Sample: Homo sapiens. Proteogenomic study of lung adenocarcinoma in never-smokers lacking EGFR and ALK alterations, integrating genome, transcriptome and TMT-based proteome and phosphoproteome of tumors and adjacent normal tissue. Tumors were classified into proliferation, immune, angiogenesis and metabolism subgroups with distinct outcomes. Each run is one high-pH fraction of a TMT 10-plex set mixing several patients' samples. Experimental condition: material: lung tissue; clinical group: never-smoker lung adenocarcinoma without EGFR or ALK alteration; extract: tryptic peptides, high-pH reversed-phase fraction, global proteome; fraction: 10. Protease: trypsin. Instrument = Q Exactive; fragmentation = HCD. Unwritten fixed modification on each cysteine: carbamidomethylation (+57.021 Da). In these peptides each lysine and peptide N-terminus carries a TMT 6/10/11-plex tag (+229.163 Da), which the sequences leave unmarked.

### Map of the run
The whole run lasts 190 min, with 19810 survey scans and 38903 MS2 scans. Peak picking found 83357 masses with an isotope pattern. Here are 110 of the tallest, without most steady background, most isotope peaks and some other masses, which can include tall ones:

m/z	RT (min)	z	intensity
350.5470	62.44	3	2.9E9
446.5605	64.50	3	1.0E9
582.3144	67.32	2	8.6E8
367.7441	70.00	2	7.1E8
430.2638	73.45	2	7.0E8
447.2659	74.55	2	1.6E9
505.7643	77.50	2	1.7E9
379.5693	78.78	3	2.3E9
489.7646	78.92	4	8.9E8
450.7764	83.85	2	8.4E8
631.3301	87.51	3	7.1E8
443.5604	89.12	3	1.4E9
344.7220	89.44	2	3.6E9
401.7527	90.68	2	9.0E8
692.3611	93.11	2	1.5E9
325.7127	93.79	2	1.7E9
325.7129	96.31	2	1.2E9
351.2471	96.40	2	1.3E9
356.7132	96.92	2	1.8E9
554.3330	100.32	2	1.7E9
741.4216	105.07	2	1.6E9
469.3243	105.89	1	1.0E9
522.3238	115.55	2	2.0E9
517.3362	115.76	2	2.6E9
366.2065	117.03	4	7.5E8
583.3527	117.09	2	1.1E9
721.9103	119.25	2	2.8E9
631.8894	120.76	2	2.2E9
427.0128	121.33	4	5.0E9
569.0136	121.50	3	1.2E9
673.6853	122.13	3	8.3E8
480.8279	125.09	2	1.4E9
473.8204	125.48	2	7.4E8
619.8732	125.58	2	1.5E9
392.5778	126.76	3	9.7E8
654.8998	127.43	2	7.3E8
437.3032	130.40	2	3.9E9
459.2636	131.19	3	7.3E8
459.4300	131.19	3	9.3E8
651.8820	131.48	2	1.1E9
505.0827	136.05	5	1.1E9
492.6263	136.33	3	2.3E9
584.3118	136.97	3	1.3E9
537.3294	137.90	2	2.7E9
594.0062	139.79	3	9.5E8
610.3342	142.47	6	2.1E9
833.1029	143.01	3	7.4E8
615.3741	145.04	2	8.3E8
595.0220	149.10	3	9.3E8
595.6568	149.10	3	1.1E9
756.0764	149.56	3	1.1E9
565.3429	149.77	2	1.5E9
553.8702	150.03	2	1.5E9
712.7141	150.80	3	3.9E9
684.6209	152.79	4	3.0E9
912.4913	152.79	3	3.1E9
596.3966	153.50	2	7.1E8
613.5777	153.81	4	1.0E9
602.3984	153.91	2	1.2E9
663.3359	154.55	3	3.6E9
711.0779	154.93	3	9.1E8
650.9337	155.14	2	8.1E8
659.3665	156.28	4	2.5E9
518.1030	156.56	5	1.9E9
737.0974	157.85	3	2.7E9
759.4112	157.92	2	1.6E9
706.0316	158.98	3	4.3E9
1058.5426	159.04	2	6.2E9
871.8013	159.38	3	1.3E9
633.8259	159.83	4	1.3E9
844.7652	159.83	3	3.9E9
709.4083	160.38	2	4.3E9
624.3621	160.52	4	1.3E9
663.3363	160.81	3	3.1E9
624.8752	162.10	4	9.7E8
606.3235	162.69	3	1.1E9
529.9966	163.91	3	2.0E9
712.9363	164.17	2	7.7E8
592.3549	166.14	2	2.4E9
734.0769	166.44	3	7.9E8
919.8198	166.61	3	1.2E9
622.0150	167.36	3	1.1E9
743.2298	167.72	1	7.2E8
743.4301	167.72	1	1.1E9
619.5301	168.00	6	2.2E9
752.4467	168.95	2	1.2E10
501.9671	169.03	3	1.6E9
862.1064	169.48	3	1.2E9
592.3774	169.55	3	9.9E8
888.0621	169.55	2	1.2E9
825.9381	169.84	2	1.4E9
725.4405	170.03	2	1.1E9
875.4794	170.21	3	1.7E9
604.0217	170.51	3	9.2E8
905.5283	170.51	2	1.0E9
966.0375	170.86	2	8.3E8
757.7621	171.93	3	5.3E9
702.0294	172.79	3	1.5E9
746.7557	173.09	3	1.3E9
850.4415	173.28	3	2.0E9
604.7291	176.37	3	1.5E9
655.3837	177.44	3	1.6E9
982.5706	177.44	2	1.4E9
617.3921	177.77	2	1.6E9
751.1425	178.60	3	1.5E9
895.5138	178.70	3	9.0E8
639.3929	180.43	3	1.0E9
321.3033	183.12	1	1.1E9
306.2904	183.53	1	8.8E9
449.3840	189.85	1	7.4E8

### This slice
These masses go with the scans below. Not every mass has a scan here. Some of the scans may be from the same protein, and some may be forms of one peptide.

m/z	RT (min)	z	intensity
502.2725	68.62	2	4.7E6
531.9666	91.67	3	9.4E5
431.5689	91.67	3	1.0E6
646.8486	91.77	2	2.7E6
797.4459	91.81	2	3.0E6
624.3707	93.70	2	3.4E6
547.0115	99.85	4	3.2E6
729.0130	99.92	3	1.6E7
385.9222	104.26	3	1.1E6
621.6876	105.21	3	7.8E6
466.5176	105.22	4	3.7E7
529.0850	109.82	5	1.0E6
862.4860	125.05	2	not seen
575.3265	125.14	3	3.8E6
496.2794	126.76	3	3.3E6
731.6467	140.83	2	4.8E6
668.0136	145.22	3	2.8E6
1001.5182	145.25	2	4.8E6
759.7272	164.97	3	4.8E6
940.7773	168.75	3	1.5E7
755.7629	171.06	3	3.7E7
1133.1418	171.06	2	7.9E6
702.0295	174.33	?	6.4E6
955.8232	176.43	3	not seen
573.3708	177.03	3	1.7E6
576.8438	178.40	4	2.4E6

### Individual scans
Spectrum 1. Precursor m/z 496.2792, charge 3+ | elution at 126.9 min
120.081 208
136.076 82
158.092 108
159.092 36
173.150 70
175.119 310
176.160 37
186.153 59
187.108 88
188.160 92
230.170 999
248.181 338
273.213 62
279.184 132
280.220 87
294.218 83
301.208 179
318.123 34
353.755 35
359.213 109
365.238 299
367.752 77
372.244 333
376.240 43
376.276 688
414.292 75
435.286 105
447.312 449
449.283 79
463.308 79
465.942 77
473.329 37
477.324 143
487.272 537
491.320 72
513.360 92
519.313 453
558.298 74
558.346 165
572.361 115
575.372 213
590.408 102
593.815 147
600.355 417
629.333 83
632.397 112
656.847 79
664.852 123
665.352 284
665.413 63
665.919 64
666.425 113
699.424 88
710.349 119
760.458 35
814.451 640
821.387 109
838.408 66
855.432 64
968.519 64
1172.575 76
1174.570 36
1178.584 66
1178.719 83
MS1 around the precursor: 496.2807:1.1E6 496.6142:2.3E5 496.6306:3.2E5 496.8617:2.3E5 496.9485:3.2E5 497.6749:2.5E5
Best match: AAEEPQQQK [0.90]
Assigned peaks:
ion	m/z
cleaved tag	230.170
a1	273.213
b1	301.208
b2	372.244
y1	376.276
y7^2	558.298
y8^2	593.815
y3	632.397
y4	760.458
b6-NH3	838.408
b6	855.432
Probably mixed in: EQLVDVQAK (3+, m/z 496.63): y2 447.312, b2 487.272, y3 575.372, b3 600.355, b4 699.424, b5 814.451

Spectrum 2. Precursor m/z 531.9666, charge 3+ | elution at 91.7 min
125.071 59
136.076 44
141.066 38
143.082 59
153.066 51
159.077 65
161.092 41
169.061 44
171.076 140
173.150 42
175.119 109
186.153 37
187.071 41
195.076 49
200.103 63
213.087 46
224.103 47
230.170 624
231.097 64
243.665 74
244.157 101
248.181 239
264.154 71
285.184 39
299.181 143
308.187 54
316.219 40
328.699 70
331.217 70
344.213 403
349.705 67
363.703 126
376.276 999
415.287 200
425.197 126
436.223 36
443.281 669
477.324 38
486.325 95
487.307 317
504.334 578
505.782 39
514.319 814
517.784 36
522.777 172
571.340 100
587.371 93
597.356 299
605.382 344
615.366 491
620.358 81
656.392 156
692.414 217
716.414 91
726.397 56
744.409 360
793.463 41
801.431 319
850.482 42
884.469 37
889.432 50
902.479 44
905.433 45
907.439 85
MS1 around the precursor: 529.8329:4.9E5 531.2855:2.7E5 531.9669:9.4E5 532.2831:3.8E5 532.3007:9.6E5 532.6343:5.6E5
Best match: NVATEGTSTQK [0.99]
Assigned peaks:
ion	m/z
GT-H2O internal	141.066
GT internal	159.077
EG-H2O internal	169.061
EG internal	187.071
TE-H2O internal	213.087
cleaved tag	230.170
TE internal	231.097
y2-NH3^2	244.157
a1	316.219
b1	344.213
y1	376.276
a2	415.287
b2	443.281
a3	486.325
y2-NH3	487.307
y2	504.334
b3	514.319
y3-H2O	587.371
b4-H2O	597.356
y3	605.382
b4	615.366
y4	692.414
a5	716.414
b5-H2O	726.397
b5	744.409
y5	793.463
b6	801.431
y6	850.482
b7-H2O	884.469
b7	902.479

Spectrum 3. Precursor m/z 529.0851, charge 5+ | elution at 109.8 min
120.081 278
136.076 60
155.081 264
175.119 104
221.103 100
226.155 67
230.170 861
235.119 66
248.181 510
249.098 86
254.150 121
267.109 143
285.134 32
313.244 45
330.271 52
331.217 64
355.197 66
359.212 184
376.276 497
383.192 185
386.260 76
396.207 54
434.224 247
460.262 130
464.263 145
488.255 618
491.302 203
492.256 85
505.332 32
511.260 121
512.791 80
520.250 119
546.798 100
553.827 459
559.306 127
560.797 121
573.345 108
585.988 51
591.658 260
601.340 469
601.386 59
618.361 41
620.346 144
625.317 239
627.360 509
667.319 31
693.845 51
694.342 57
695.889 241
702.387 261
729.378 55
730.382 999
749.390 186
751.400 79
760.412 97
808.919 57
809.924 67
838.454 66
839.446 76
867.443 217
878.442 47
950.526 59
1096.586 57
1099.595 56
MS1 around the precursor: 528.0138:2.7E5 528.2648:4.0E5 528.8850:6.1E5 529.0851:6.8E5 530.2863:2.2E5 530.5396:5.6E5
Best match: EELEHPGVEHFKEEDK isolated at M+2 [0.99]
Assigned peaks:
ion	m/z
imm(F)	120.081
PG internal	155.081
cleaved tag	230.170
HP internal	235.119
EH-H2O internal	249.098
PGV internal	254.150
EH internal	267.109
HF internal	285.134
a1	331.217
b1	359.212
y1	376.276
PGVE internal	383.192
b5^2	434.224
a2	460.262
y7^3	464.263
b2	488.255
y2	491.302
FK internal	505.332
b7^2	511.260
PGVEH internal	520.250
y5^2	553.827
y10^3	559.306
b8^2	560.797
a3	573.345
y11^3	591.658
b3	601.340
y6-H2O^2	618.361
y3	620.346
b9^2	625.317
y6^2	627.360
PGVEHF internal	667.319
b10^2	693.845
b10^2 13C	694.342
y7^2	695.889
a4	702.387
b4	730.382
y4	749.390
y8-H2O^2	751.400
y8^2	760.412
y10^2	838.454
a5	839.446
b5	867.443

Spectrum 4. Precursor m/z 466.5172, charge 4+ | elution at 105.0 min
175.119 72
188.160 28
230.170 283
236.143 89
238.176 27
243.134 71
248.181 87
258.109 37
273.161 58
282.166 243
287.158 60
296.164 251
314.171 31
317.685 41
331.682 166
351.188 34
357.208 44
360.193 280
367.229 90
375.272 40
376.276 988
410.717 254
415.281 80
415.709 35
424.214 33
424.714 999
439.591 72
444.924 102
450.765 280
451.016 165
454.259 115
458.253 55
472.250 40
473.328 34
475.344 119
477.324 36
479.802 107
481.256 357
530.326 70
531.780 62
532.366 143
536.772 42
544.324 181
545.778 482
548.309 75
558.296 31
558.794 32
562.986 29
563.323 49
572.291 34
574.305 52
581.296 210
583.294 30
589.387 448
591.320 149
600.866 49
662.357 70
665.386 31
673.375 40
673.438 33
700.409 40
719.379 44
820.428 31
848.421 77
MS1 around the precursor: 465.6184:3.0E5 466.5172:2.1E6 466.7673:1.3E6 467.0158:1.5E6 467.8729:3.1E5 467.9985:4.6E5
Best match: HSHAGELEALGGVK [0.99]
Assigned peaks:
ion	m/z
cleaved tag	230.170
y2^2	238.176
EL internal	243.134
AGE internal	258.109
b3-H2O^2	287.158
b3^2	296.164
LEA internal	314.171
b4^2	331.682
b5-H2O^2	351.188
b5^2	360.193
b1	367.229
y1	376.276
b6-H2O^2	415.709
b6^2	424.714
b2	454.259
b7-H2O^2	472.250
y2	475.344
b7^2	481.256
y3	532.366
b8-H2O^2	536.772
b8^2	545.778
a3	563.323
b9-H2O^2	572.291
b9^2	581.296
y4	589.387
b3	591.320
b4	662.357
b5	719.379
a6	820.428
b6	848.421

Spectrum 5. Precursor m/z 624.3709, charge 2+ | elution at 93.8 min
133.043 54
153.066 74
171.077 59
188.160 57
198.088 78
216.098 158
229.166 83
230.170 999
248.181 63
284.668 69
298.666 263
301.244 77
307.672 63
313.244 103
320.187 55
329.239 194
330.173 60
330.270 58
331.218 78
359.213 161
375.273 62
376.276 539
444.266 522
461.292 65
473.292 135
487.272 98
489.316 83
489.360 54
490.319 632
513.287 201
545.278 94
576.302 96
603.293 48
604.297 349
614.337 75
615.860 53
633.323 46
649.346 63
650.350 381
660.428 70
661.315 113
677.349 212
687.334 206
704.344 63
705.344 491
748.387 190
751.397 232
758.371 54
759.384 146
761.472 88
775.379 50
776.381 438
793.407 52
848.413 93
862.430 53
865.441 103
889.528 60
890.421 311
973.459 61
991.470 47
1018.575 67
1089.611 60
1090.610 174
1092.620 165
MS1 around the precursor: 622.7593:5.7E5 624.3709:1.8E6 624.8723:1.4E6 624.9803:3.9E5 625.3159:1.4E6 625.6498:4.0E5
Best match: EQTGNLK [0.90]
Assigned peaks:
ion	m/z
cleaved tag	230.170
a1	331.218
b1	359.213
y1	376.276
b2	487.272
y2	489.360
parent-NH3^2	615.860
y4	660.428
b5	759.384
y5	761.472
y6	889.528

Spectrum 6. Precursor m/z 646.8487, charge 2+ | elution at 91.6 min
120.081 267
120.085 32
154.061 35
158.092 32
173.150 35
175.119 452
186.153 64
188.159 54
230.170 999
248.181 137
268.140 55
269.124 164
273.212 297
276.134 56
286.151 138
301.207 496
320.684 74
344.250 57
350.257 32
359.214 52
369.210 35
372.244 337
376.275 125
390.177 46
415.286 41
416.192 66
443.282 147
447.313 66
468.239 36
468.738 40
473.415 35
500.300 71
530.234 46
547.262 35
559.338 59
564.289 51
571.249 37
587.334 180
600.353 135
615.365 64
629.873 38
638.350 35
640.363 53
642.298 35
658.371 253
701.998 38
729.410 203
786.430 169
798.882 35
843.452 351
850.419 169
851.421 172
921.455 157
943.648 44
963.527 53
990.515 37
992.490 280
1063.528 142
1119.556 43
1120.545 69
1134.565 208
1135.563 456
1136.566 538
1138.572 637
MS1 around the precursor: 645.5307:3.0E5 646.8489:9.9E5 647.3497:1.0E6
Best match: AAAGSAAGGFQR [0.99]
Assigned peaks:
ion	m/z
imm(F)	120.081
y1-NH3	158.092
y1	175.119
cleaved tag	230.170
a1	273.212
FQ internal	276.134
y2-NH3	286.151
b1	301.207
a2	344.250
b2	372.244
GGFQ internal	390.177
a3	415.286
b3	443.282
b4	500.300
y5-NH3	547.262
a5	559.338
y5	564.289
b5	587.334
b6-H2O	640.363
b6	658.371
b7	729.410
b8	786.430
b9	843.452
y9	850.419
y9 13C	851.421
y10	921.455
b10	990.515
y11	992.490

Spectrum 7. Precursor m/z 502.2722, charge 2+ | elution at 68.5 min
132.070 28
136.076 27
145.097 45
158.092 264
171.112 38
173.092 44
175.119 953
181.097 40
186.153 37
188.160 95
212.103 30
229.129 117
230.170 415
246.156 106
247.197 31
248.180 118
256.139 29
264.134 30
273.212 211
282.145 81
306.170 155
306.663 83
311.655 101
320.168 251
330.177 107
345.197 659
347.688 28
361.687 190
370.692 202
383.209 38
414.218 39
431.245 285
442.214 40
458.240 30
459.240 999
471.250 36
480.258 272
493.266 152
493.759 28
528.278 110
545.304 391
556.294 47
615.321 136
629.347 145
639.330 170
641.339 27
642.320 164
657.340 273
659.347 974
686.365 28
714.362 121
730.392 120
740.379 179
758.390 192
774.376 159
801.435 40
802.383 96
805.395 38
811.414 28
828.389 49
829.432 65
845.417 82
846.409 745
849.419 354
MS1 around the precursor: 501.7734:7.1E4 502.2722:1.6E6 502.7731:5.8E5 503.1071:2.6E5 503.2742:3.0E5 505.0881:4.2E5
Best match: DNPTTAR [0.99]
Assigned peaks:
ion	m/z
TA-CO internal	145.097
y1-NH3	158.092
TA internal	173.092
y1	175.119
NP internal	212.103
y2-NH3	229.129
cleaved tag	230.170
y2	246.156
y6^2	330.177
b1	345.197
a2	431.245
b2-NH3	442.214
b2	459.240
parent-H2O^2	493.266
parent-NH3^2	493.759
y5-NH3	528.278
y5	545.304
b3	556.294
a4	629.347
b4-H2O	639.330
y6-H2O	641.339
y6-NH3	642.320
b4	657.340
y6	659.347
a5	730.392
b5-H2O	740.379
b5	758.390
a6	801.435
b6-H2O	811.414
b6	829.432

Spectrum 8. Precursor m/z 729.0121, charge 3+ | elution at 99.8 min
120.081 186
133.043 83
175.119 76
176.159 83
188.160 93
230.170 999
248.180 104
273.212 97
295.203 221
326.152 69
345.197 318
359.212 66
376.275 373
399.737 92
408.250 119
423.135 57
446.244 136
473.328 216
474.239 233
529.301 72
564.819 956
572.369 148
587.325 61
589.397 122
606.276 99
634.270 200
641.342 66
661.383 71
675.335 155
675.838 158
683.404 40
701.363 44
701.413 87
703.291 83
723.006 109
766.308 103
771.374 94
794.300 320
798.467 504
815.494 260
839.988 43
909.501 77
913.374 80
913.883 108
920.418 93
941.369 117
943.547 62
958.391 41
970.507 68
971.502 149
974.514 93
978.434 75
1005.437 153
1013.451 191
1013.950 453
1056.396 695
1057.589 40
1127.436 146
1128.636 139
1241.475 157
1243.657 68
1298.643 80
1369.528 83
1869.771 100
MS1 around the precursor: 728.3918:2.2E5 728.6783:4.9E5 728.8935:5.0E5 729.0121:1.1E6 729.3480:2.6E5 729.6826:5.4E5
Best match: DECCFDANQPEGRK isolated at M+1 [0.99]
Assigned peaks:
ion	m/z
imm(F)	120.081
imm(C(cam))	133.043
cleaved tag	230.170
y3^2	295.203
b1	345.197
y1	376.275
y5-NH3^2	399.737
y5^2	408.250
CFD internal	423.135
a2	446.244
b2	474.239
y7^2	529.301
y8^2	564.819
y3-NH3	572.369
y3	589.397
a3	606.276
b3	634.270
y4-NH3	701.413
parent-NH3^3	723.006
a4	766.308
b4	794.300
y5-NH3	798.467
y5	815.494
a5	913.374
y13^2	920.418
b5	941.369
y6	943.547
b6	1056.396
y7	1057.589
b7	1127.436
y8	1128.636
b8	1241.475
y9	1243.657
b9	1369.528

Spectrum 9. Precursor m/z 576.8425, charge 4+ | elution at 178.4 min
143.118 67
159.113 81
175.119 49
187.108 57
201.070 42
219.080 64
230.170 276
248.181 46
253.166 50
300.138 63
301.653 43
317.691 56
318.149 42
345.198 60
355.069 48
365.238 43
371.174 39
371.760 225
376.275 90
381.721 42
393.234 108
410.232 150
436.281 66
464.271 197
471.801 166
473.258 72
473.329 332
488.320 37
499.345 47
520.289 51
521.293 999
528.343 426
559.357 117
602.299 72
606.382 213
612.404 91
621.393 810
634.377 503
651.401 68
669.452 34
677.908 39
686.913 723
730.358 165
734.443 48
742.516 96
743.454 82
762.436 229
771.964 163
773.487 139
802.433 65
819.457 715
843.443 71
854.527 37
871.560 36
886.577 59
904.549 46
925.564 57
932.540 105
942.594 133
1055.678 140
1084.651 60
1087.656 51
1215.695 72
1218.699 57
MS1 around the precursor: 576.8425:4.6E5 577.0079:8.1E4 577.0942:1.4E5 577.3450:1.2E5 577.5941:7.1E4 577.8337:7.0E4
Best match: YAGLQGLMSVLAEIRPK [0.99]
Assigned peaks:
ion	m/z
SV-CO internal	159.113
SV internal	187.108
MS-H2O internal	201.070
MS internal	219.080
cleaved tag	230.170
MSV-H2O internal	300.138
MSV internal	318.149
a1	365.238
y4^2	371.760
y1	376.275
b1	393.234
y5^2	436.281
b2	464.271
y6^2	471.801
y2	473.329
b3	521.293
y7^2	528.343
a4	606.382
y3-NH3	612.404
y9^2	621.393
b4	634.377
y10-H2O^2	677.908
y10^2	686.913
y11-H2O^2	734.443
y4	742.516
y11^2	743.454
b5	762.436
y12^2	771.964
b6-NH3	802.433
b6	819.457
y5-NH3	854.527
y5	871.560
a7	904.549
y6-NH3	925.564
b7	932.540
y6	942.594
y7	1055.678

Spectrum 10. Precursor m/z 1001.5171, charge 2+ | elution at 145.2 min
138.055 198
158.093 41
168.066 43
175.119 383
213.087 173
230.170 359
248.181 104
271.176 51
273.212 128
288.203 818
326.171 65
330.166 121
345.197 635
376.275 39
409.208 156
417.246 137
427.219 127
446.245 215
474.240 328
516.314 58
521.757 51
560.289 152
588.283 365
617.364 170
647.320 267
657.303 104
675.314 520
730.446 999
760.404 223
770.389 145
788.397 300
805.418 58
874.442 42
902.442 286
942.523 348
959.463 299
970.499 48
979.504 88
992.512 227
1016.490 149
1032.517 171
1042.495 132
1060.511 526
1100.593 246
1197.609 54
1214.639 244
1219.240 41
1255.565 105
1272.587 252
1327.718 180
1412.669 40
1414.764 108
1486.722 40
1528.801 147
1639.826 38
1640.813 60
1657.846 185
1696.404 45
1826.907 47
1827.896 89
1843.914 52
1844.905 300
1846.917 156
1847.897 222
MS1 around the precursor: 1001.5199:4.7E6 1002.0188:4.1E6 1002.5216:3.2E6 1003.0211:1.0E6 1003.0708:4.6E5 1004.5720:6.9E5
Best match: DENSINGTPDITVEIR [0.99]
Assigned peaks:
ion	m/z
y1-NH3	158.093
y1	175.119
PD internal	213.087
cleaved tag	230.170
y2-NH3	271.176
y2	288.203
PDI internal	326.171
DIT internal	330.166
b1	345.197
y3	417.246
TPDI internal	427.219
a2	446.245
b2	474.240
y4	516.314
a3	560.289
b3	588.283
y5	617.364
a4	647.320
b4-H2O	657.303
b4	675.314
y6	730.446
a5	760.404
b5-H2O	770.389
b5	788.397
a6	874.442
b6	902.442
y8	942.523
b7	959.463
parent-H2O^2	992.512
a8	1032.517
b8-H2O	1042.495
b8	1060.511
y10	1100.593
y11-NH3	1197.609
y11	1214.639
b10-NH3	1255.565
b10	1272.587
y12	1327.718
y13	1414.764
b12	1486.722
y14	1528.801
y15-H2O	1639.826
y15-NH3	1640.813
y15	1657.846

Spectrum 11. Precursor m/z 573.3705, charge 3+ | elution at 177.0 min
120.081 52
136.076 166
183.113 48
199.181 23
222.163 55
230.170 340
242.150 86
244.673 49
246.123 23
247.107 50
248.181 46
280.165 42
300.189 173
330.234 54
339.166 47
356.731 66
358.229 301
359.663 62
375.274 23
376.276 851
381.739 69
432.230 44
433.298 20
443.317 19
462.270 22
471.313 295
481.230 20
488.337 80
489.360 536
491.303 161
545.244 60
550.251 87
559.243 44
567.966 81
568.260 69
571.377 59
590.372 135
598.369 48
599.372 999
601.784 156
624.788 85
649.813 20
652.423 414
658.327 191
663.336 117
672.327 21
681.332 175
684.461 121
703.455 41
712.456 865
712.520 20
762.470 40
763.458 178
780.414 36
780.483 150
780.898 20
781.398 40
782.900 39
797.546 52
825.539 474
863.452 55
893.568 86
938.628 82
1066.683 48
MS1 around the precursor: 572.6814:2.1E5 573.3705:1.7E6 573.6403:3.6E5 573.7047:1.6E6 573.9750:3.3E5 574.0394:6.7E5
Best match: QIQLLLQYLK [0.99]
Assigned peaks:
ion	m/z
imm(Y)	136.076
cleaved tag	230.170
IQ internal	242.150
a1	330.234
b1	358.229
y1	376.276
a2	443.317
b2	471.313
y2	489.360
a3	571.377
b3	599.372
y3	652.423
a4	684.461
b4	712.456
y4-H2O	762.470
y4-NH3	763.458
y4	780.483
a5	797.546
b5	825.539
y5	893.568
b6	938.628
b7	1066.683

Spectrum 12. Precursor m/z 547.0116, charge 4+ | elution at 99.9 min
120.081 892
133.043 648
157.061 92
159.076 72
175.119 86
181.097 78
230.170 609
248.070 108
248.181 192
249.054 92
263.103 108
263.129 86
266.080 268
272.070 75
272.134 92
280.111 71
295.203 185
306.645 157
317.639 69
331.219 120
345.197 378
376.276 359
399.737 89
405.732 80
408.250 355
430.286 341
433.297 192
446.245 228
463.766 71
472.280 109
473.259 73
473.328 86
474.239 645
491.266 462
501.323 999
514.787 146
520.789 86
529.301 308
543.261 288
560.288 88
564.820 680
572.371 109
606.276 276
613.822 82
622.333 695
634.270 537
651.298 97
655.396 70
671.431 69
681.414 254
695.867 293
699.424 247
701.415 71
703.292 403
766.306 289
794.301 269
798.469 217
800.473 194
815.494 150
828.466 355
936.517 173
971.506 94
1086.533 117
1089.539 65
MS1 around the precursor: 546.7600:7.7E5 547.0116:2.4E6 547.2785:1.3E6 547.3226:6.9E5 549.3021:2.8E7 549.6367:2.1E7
Best match: DECCFDANQPEGRK isolated at M+1 [0.99]
Assigned peaks:
ion	m/z
imm(F)	120.081
imm(C(cam))	133.043
cleaved tag	230.170
FD internal	263.103
y3^2	295.203
b1	345.197
y1	376.276
y5-NH3^2	399.737
y5^2	408.250
a2	446.245
y6-NH3^2	463.766
y6^2	472.280
b2	474.239
y7-NH3^2	520.789
y7^2	529.301
y8^2	564.820
y3-NH3	572.371
a3	606.276
y9-NH3^2	613.822
y9^2	622.333
b3	634.270
y10^2	695.867
y4-NH3	701.415
a4	766.306
b4	794.301
y5-NH3	798.469
y5	815.494

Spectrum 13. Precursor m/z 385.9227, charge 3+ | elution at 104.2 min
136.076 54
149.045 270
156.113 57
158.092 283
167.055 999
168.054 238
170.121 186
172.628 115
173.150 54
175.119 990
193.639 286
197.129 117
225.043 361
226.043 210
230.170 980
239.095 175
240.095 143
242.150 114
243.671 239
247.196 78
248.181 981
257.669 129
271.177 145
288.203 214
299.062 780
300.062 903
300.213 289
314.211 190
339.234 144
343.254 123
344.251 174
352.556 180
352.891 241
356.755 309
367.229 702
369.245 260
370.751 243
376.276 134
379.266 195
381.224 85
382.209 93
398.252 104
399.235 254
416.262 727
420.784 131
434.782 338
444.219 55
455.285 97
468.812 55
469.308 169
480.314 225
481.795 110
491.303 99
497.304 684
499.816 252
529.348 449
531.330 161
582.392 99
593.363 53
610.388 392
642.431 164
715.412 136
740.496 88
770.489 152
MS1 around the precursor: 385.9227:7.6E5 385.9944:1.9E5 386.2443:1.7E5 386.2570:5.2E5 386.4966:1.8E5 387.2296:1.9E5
Best match: RQILQLR [0.60]; else RQLIQLR [0.35]
These differ only by I and L, which have the same mass.
Assigned peaks, taking the likeliest candidate:
ion	m/z
y1-NH3	158.092
y1	175.119
b1^2	193.639
cleaved tag	230.170
b2^2	257.669
y2-NH3	271.177
y2	288.203
b3^2	314.211
b4^2	370.751
y3-H2O	398.252
y3-NH3	399.235
y3	416.262
b5^2	434.782
b2-NH3	497.304
y4	529.348
b3-NH3	610.388
y5	642.431
b4	740.496
y6	770.489

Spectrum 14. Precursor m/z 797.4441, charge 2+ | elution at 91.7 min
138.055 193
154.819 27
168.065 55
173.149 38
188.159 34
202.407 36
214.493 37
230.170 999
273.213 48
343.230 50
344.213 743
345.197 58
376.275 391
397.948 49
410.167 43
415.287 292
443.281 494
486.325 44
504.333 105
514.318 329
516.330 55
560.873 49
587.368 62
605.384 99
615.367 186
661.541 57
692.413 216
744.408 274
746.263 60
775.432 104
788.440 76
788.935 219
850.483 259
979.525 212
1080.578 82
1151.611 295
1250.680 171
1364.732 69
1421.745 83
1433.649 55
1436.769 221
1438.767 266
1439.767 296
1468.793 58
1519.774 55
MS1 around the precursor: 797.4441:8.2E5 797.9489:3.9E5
Same neutral mass as scan 2, at another charge and at about the same time. Shared peaks include scan 2's b3, b4, b5, y1, y2, y3, y4 and y6.
Best match: NVATEGTSTQK [0.99]
Assigned peaks:
ion	m/z
cleaved tag	230.170
b1	344.213
y1	376.275
a2	415.287
b2	443.281
a3	486.325
y2	504.333
b3	514.318
y3-H2O	587.368
y3	605.384
b4	615.367
y4	692.413
b5	744.408
parent-H2O^2	788.440
parent-NH3^2	788.935
y6	850.483
y7	979.525
y8	1080.578
y9	1151.611
y10	1250.680

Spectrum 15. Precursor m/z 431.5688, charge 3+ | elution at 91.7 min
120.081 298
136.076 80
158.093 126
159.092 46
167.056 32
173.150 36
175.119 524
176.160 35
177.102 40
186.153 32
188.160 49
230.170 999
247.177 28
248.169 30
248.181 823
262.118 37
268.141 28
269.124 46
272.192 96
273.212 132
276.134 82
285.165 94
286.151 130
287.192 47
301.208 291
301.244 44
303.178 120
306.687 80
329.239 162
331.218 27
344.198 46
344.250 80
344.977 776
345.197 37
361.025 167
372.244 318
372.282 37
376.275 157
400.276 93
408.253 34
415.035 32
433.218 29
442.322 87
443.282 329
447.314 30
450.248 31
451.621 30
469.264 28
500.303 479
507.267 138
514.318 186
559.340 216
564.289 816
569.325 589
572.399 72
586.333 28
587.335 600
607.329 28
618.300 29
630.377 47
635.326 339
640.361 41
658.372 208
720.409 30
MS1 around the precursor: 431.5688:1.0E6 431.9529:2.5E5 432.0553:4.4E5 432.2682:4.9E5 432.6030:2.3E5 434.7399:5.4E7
Same neutral mass as scan 6, in a different charge state and at about the same time. Shared peaks include scan 6's b1, b2, b3, b4, b5, b6, y1 and y5.
Best match: AAAGSAAGGFQR [0.99]
Assigned peaks:
ion	m/z
imm(F)	120.081
y1-NH3	158.093
y1	175.119
cleaved tag	230.170
GGF internal	262.118
a1	273.212
FQ internal	276.134
y2-H2O	285.165
y2-NH3	286.151
b1	301.208
y2	303.178
a2	344.250
b2	372.244
y3-NH3	433.218
b3	443.282
y3	450.248
b4	500.303
y4	507.267
a5	559.340
y5	564.289
b5-H2O	569.325
b5	587.335
y6-NH3	618.300
a6	630.377
y6	635.326
b6-H2O	640.361
b6	658.372

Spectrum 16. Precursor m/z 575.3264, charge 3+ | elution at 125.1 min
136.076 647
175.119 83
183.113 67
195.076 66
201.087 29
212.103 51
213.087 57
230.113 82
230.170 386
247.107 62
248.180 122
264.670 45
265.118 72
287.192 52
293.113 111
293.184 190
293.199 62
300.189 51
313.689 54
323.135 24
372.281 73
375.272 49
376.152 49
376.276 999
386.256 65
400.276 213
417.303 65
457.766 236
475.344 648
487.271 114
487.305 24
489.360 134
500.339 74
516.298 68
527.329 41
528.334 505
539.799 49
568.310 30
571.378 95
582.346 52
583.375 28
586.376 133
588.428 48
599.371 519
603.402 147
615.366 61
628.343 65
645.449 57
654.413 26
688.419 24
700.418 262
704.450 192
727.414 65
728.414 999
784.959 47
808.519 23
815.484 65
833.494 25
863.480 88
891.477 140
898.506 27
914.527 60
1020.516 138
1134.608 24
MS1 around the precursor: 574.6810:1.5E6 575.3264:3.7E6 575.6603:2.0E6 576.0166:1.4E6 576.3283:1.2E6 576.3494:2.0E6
Best match: GLQAEYETQVK [0.99]
Assigned peaks:
ion	m/z
imm(Y)	136.076
AE internal	201.087
TQ-H2O internal	212.103
TQ internal	230.113
cleaved tag	230.170
EY-CO internal	265.118
b1	287.192
EY internal	293.113
a2	372.281
y1	376.276
b2	400.276
y2	475.344
a3	500.339
b3	528.334
a4	571.378
b4-NH3	582.346
y3-NH3	586.376
b4	599.371
y3	603.402
a5	700.418
y4	704.450
b5	728.414
y5-H2O	815.484
y5	833.494
a6	863.480
b6	891.477
b7	1020.516
Probably mixed in: RTIAQDYGVLK (3+, m/z 574.68): y2 489.360, y3 588.428, y4 645.449, b6 914.527, b8 1134.608

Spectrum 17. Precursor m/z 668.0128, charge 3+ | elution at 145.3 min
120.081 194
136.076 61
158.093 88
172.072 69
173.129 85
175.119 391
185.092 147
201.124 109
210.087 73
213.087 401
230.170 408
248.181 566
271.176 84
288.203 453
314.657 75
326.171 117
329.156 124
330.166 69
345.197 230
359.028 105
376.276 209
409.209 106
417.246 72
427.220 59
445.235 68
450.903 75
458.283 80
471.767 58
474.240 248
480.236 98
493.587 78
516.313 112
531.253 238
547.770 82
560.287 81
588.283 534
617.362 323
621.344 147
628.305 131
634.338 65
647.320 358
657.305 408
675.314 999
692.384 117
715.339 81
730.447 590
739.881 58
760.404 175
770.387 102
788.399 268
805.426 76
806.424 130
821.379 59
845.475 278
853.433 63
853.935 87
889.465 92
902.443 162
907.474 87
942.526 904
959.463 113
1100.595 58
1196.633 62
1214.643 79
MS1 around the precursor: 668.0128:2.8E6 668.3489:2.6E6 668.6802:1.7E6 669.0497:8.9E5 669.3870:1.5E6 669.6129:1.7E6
Same neutral mass as scan 10, at another charge and at about the same time. The peaks in common include that scan's y2, y3, y4, y5, y6, y8, y10 and y11.
Best match: DENSINGTPDITVEIR [0.99]
Assigned peaks:
ion	m/z
y1-NH3	158.093
NG internal	172.072
SI-CO internal	173.129
y1	175.119
PD-CO internal	185.092
SI internal	201.124
PD internal	213.087
cleaved tag	230.170
y2-NH3	271.176
y2	288.203
PDI internal	326.171
DIT internal	330.166
b1	345.197
y3	417.246
TPDI internal	427.220
y8^2	471.767
b2	474.240
y4	516.313
a3	560.287
b3	588.283
y5	617.362
a4	647.320
b4-H2O	657.305
b4	675.314
y6	730.447
a5	760.404
b5-H2O	770.387
b5	788.399
y7	845.475
b6	902.443
y8	942.526
b7	959.463
y10	1100.595
y11-H2O	1196.633
y11	1214.643

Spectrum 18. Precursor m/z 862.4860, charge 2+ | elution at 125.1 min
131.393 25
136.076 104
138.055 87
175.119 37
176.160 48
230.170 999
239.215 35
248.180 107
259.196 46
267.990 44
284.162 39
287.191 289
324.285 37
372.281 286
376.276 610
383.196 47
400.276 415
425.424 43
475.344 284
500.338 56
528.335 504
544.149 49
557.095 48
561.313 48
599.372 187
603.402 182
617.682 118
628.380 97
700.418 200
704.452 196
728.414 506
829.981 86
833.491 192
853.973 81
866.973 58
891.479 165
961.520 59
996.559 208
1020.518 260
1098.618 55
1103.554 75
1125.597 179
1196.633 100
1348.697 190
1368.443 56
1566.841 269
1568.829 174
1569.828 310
Same neutral mass as scan 16, in a different charge state and at about the same time. Shared peaks include that scan's b5, b6, b7, y1, y2, y3, y4 and y5.
Best match: GLQAEYETQVK [0.99]
Assigned peaks:
ion	m/z
imm(Y)	136.076
cleaved tag	230.170
a1	259.196
b1	287.191
a2	372.281
y1	376.276
b2	400.276
y2	475.344
a3	500.338
b3	528.335
b4	599.372
y3	603.402
a5	700.418
y4	704.452
b5	728.414
y5	833.491
parent-NH3^2	853.973
b6	891.479
y6	996.559
b7	1020.518
b8-H2O	1103.554
y7	1125.597
y8	1196.633
b10	1348.697

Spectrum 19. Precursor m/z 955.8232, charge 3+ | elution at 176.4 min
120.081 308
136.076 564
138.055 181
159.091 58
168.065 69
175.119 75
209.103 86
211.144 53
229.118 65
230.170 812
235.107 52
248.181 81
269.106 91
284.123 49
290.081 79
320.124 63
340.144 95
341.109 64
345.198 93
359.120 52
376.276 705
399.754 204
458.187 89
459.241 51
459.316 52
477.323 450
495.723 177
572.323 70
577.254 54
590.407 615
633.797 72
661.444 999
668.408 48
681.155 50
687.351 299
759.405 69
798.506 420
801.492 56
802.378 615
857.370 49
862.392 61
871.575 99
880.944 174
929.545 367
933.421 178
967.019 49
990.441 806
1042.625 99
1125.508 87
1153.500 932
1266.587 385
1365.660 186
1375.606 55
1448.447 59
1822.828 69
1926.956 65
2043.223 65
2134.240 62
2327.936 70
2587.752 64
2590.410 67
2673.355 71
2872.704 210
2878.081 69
Best match: DNLDDMGYIVENDVIMHALTK isolated at M+1 [0.95]
Assigned peaks:
ion	m/z
imm(Y)	136.076
HA internal	209.103
LD internal	229.118
cleaved tag	230.170
MH internal	269.106
MHA internal	340.144
END-H2O internal	341.109
b1	345.198
END internal	359.120
y1	376.276
y5^2	399.754
NLDD internal	458.187
b2	459.241
y2-H2O	459.316
y2	477.323
b3	572.323
y3	590.407
y4	661.444
b4	687.351
y5	798.506
b5	802.378
y6	929.545
b6	933.421
b7	990.441
y7	1042.625
a8	1125.508
b8	1153.500
b9	1266.587
b10	1365.660
b14	1822.828

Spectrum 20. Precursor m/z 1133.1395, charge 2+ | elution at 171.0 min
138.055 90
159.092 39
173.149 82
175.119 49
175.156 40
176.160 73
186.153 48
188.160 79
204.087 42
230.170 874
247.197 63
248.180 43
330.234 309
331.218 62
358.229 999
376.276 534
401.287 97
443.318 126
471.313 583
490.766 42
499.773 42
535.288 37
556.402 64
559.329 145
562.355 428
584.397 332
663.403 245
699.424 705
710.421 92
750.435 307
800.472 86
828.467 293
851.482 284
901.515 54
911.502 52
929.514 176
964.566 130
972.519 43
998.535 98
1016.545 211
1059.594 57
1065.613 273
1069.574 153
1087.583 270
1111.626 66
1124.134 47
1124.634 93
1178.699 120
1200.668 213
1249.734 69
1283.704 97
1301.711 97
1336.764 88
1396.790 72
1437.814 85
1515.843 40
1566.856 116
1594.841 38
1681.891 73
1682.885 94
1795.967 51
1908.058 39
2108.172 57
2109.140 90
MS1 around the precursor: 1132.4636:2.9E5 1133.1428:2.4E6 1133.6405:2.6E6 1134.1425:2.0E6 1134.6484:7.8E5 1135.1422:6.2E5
Best match: QLLDETSAITLTSTWK [0.99]
Assigned peaks:
ion	m/z
imm(W)	159.092
cleaved tag	230.170
a1	330.234
b1	358.229
y1	376.276
a2	443.318
b2	471.313
a3	556.402
y2	562.355
b3	584.397
y3	663.403
b4	699.424
y4	750.435
a5	800.472
b5	828.467
y5	851.482
a6	901.515
b6-H2O	911.502
b6	929.514
y6	964.566
b7-H2O	998.535
b7	1016.545
a8	1059.594
y7	1065.613
b8-H2O	1069.574
b8	1087.583
parent-H2O^2	1124.134
parent-NH3^2	1124.634
y8	1178.699
b9	1200.668
y9	1249.734
b10-H2O	1283.704
b10	1301.711
y10	1336.764
b11-H2O	1396.790
y11	1437.814
b12	1515.843
y12	1566.856
y13	1681.891
y13 13C	1682.885
y15	1908.058

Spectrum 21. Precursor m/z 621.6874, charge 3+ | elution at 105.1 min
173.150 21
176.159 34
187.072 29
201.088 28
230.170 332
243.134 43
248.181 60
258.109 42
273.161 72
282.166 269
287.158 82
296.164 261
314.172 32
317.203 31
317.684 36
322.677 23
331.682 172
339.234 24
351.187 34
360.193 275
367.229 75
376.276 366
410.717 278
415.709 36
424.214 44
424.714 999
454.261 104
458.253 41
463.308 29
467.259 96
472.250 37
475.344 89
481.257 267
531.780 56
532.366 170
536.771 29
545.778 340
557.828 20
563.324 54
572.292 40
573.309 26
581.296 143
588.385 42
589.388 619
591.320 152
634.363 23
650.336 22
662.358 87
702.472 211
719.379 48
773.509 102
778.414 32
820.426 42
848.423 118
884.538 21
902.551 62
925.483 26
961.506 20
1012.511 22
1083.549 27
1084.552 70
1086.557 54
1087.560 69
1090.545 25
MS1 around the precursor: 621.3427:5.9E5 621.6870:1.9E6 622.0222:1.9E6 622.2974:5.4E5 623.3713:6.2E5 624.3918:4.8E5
The same neutral mass as scan 4, at another charge and at about the same time. Recurring here: scan 4's b6^2, b7^2, b8^2, b9^2, y1, y2, y3 and y4.
Best match: HSHAGELEALGGVK [0.99]
Assigned peaks:
ion	m/z
GE internal	187.072
EA internal	201.088
cleaved tag	230.170
EL internal	243.134
AGE internal	258.109
b3-H2O^2	287.158
b3^2	296.164
LEA internal	314.172
b4-H2O^2	322.677
b4^2	331.682
a1	339.234
b5-H2O^2	351.187
b5^2	360.193
b1	367.229
y1	376.276
b6-H2O^2	415.709
b6^2	424.714
b2	454.261
b7-H2O^2	472.250
y2	475.344
b7^2	481.257
y3	532.366
b8-H2O^2	536.771
b8^2	545.778
a3	563.324
b9-H2O^2	572.292
b3-H2O	573.309
b9^2	581.296
y4	589.388
b3	591.320
a4	634.363
b4	662.358
y5	702.472
b5	719.379
y6	773.509
a6	820.426
b6	848.423
y7-H2O	884.538
y7	902.551
b7	961.506
b8	1090.545

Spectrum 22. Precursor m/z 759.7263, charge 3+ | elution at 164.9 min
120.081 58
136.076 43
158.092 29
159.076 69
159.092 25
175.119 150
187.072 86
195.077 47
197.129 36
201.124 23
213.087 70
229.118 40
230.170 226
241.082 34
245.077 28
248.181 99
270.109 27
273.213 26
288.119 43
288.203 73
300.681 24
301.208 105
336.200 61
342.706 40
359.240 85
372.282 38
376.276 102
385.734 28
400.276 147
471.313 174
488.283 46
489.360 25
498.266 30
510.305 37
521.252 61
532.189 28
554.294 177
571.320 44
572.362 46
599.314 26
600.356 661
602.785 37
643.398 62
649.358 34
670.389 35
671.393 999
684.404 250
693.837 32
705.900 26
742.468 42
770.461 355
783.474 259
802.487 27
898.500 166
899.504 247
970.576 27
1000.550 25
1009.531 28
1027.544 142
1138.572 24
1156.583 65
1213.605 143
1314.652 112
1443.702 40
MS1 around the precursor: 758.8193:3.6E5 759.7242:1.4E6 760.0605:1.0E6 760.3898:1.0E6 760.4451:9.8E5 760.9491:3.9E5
Best match: AVAEAVETGEEDVIM(+15.99)EALR [0.90]
Assigned peaks:
ion	m/z
y1-NH3	158.092
TG internal	159.076
y1	175.119
GE internal	187.072
VE-CO internal	201.124
VE internal	229.118
cleaved tag	230.170
ED internal	245.077
ETG-H2O internal	270.109
a1	273.213
ETG internal	288.119
y2	288.203
b1	301.208
y3	359.240
a2	372.282
b2	400.276
b3	471.313
y4	488.283
y5-CH4SO	571.320
a4	572.362
b4	600.356
a5	643.398
b5	671.393
y6-CH4SO	684.404
a6	742.468
b6	770.461
y7-CH4SO	783.474
y8-CH4SO	898.500
b7	899.504
b8	1000.550
y9-CH4SO	1027.544
y10-CH4SO	1156.583
y11-CH4SO	1213.605
y12-CH4SO	1314.652
y13-CH4SO	1443.702

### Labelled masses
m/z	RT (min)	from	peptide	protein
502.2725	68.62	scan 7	DNPTTAR	UAP1
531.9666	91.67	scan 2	NVATEGTSTQK	DDX24
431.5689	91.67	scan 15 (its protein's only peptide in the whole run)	AAAGSAAGGFQR	ARID1B (rests on one peptide)
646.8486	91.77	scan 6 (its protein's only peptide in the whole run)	AAAGSAAGGFQR	ARID1B (rests on one peptide)
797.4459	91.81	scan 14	NVATEGTSTQK	DDX24
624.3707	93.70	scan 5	EQTGNLK	DDX24
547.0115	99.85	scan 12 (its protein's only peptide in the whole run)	DECCFDANQPEGRK isolated at M+1	ADAM10 (rests on one peptide)
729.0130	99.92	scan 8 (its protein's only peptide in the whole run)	DECCFDANQPEGRK isolated at M+1	ADAM10 (rests on one peptide)
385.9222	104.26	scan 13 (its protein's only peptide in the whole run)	RQILQLR (I or L uncertain)	ASAP2 (or a close relative) (rests on one peptide)
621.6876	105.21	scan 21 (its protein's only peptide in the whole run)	HSHAGELEALGGVK	SLC4A1 (rests on one peptide)
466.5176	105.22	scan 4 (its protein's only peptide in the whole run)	HSHAGELEALGGVK	SLC4A1 (rests on one peptide)
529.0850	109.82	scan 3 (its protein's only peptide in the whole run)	EELEHPGVEHFKEEDK isolated at M+2	PHF3 (rests on one peptide)
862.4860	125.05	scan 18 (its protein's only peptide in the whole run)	GLQAEYETQVK	ARHGAP4 (rests on one peptide)
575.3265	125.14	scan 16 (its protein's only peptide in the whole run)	GLQAEYETQVK	ARHGAP4 (rests on one peptide)
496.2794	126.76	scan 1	AAEEPQQQK	OTUB1
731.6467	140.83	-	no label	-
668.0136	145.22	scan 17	DENSINGTPDITVEIR	AGL
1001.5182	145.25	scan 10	DENSINGTPDITVEIR	AGL
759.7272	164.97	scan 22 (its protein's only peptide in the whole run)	AVAEAVETGEEDVIM(+15.99)EALR	RIC8A (rests on one peptide)
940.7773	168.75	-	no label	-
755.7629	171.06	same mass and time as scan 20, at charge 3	QLLDETSAITLTSTWK	TCERG1
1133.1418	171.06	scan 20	QLLDETSAITLTSTWK	TCERG1
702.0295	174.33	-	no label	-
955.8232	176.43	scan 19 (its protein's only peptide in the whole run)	DNLDDMGYIVENDVIMHALTK isolated at M+1	COQ6 (rests on one peptide)
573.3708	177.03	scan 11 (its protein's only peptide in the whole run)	QIQLLLQYLK	INTS7 (rests on one peptide)
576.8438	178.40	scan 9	YAGLQGLMSVLAEIRPK	AGL

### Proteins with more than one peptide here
- Scans 2, 5 and 14: 2 peptides of ATP-dependent RNA helicase DDX24 (DDX24, Q9GZR7). These scans cover residues 106-116 and 364-370 of its 859 residues.
- Scans 9, 10 and 17: 2 peptides of Glycogen debranching enzyme (AGL, P35573). These scans cover residues 792-807 and 933-949 of its 1532 residues.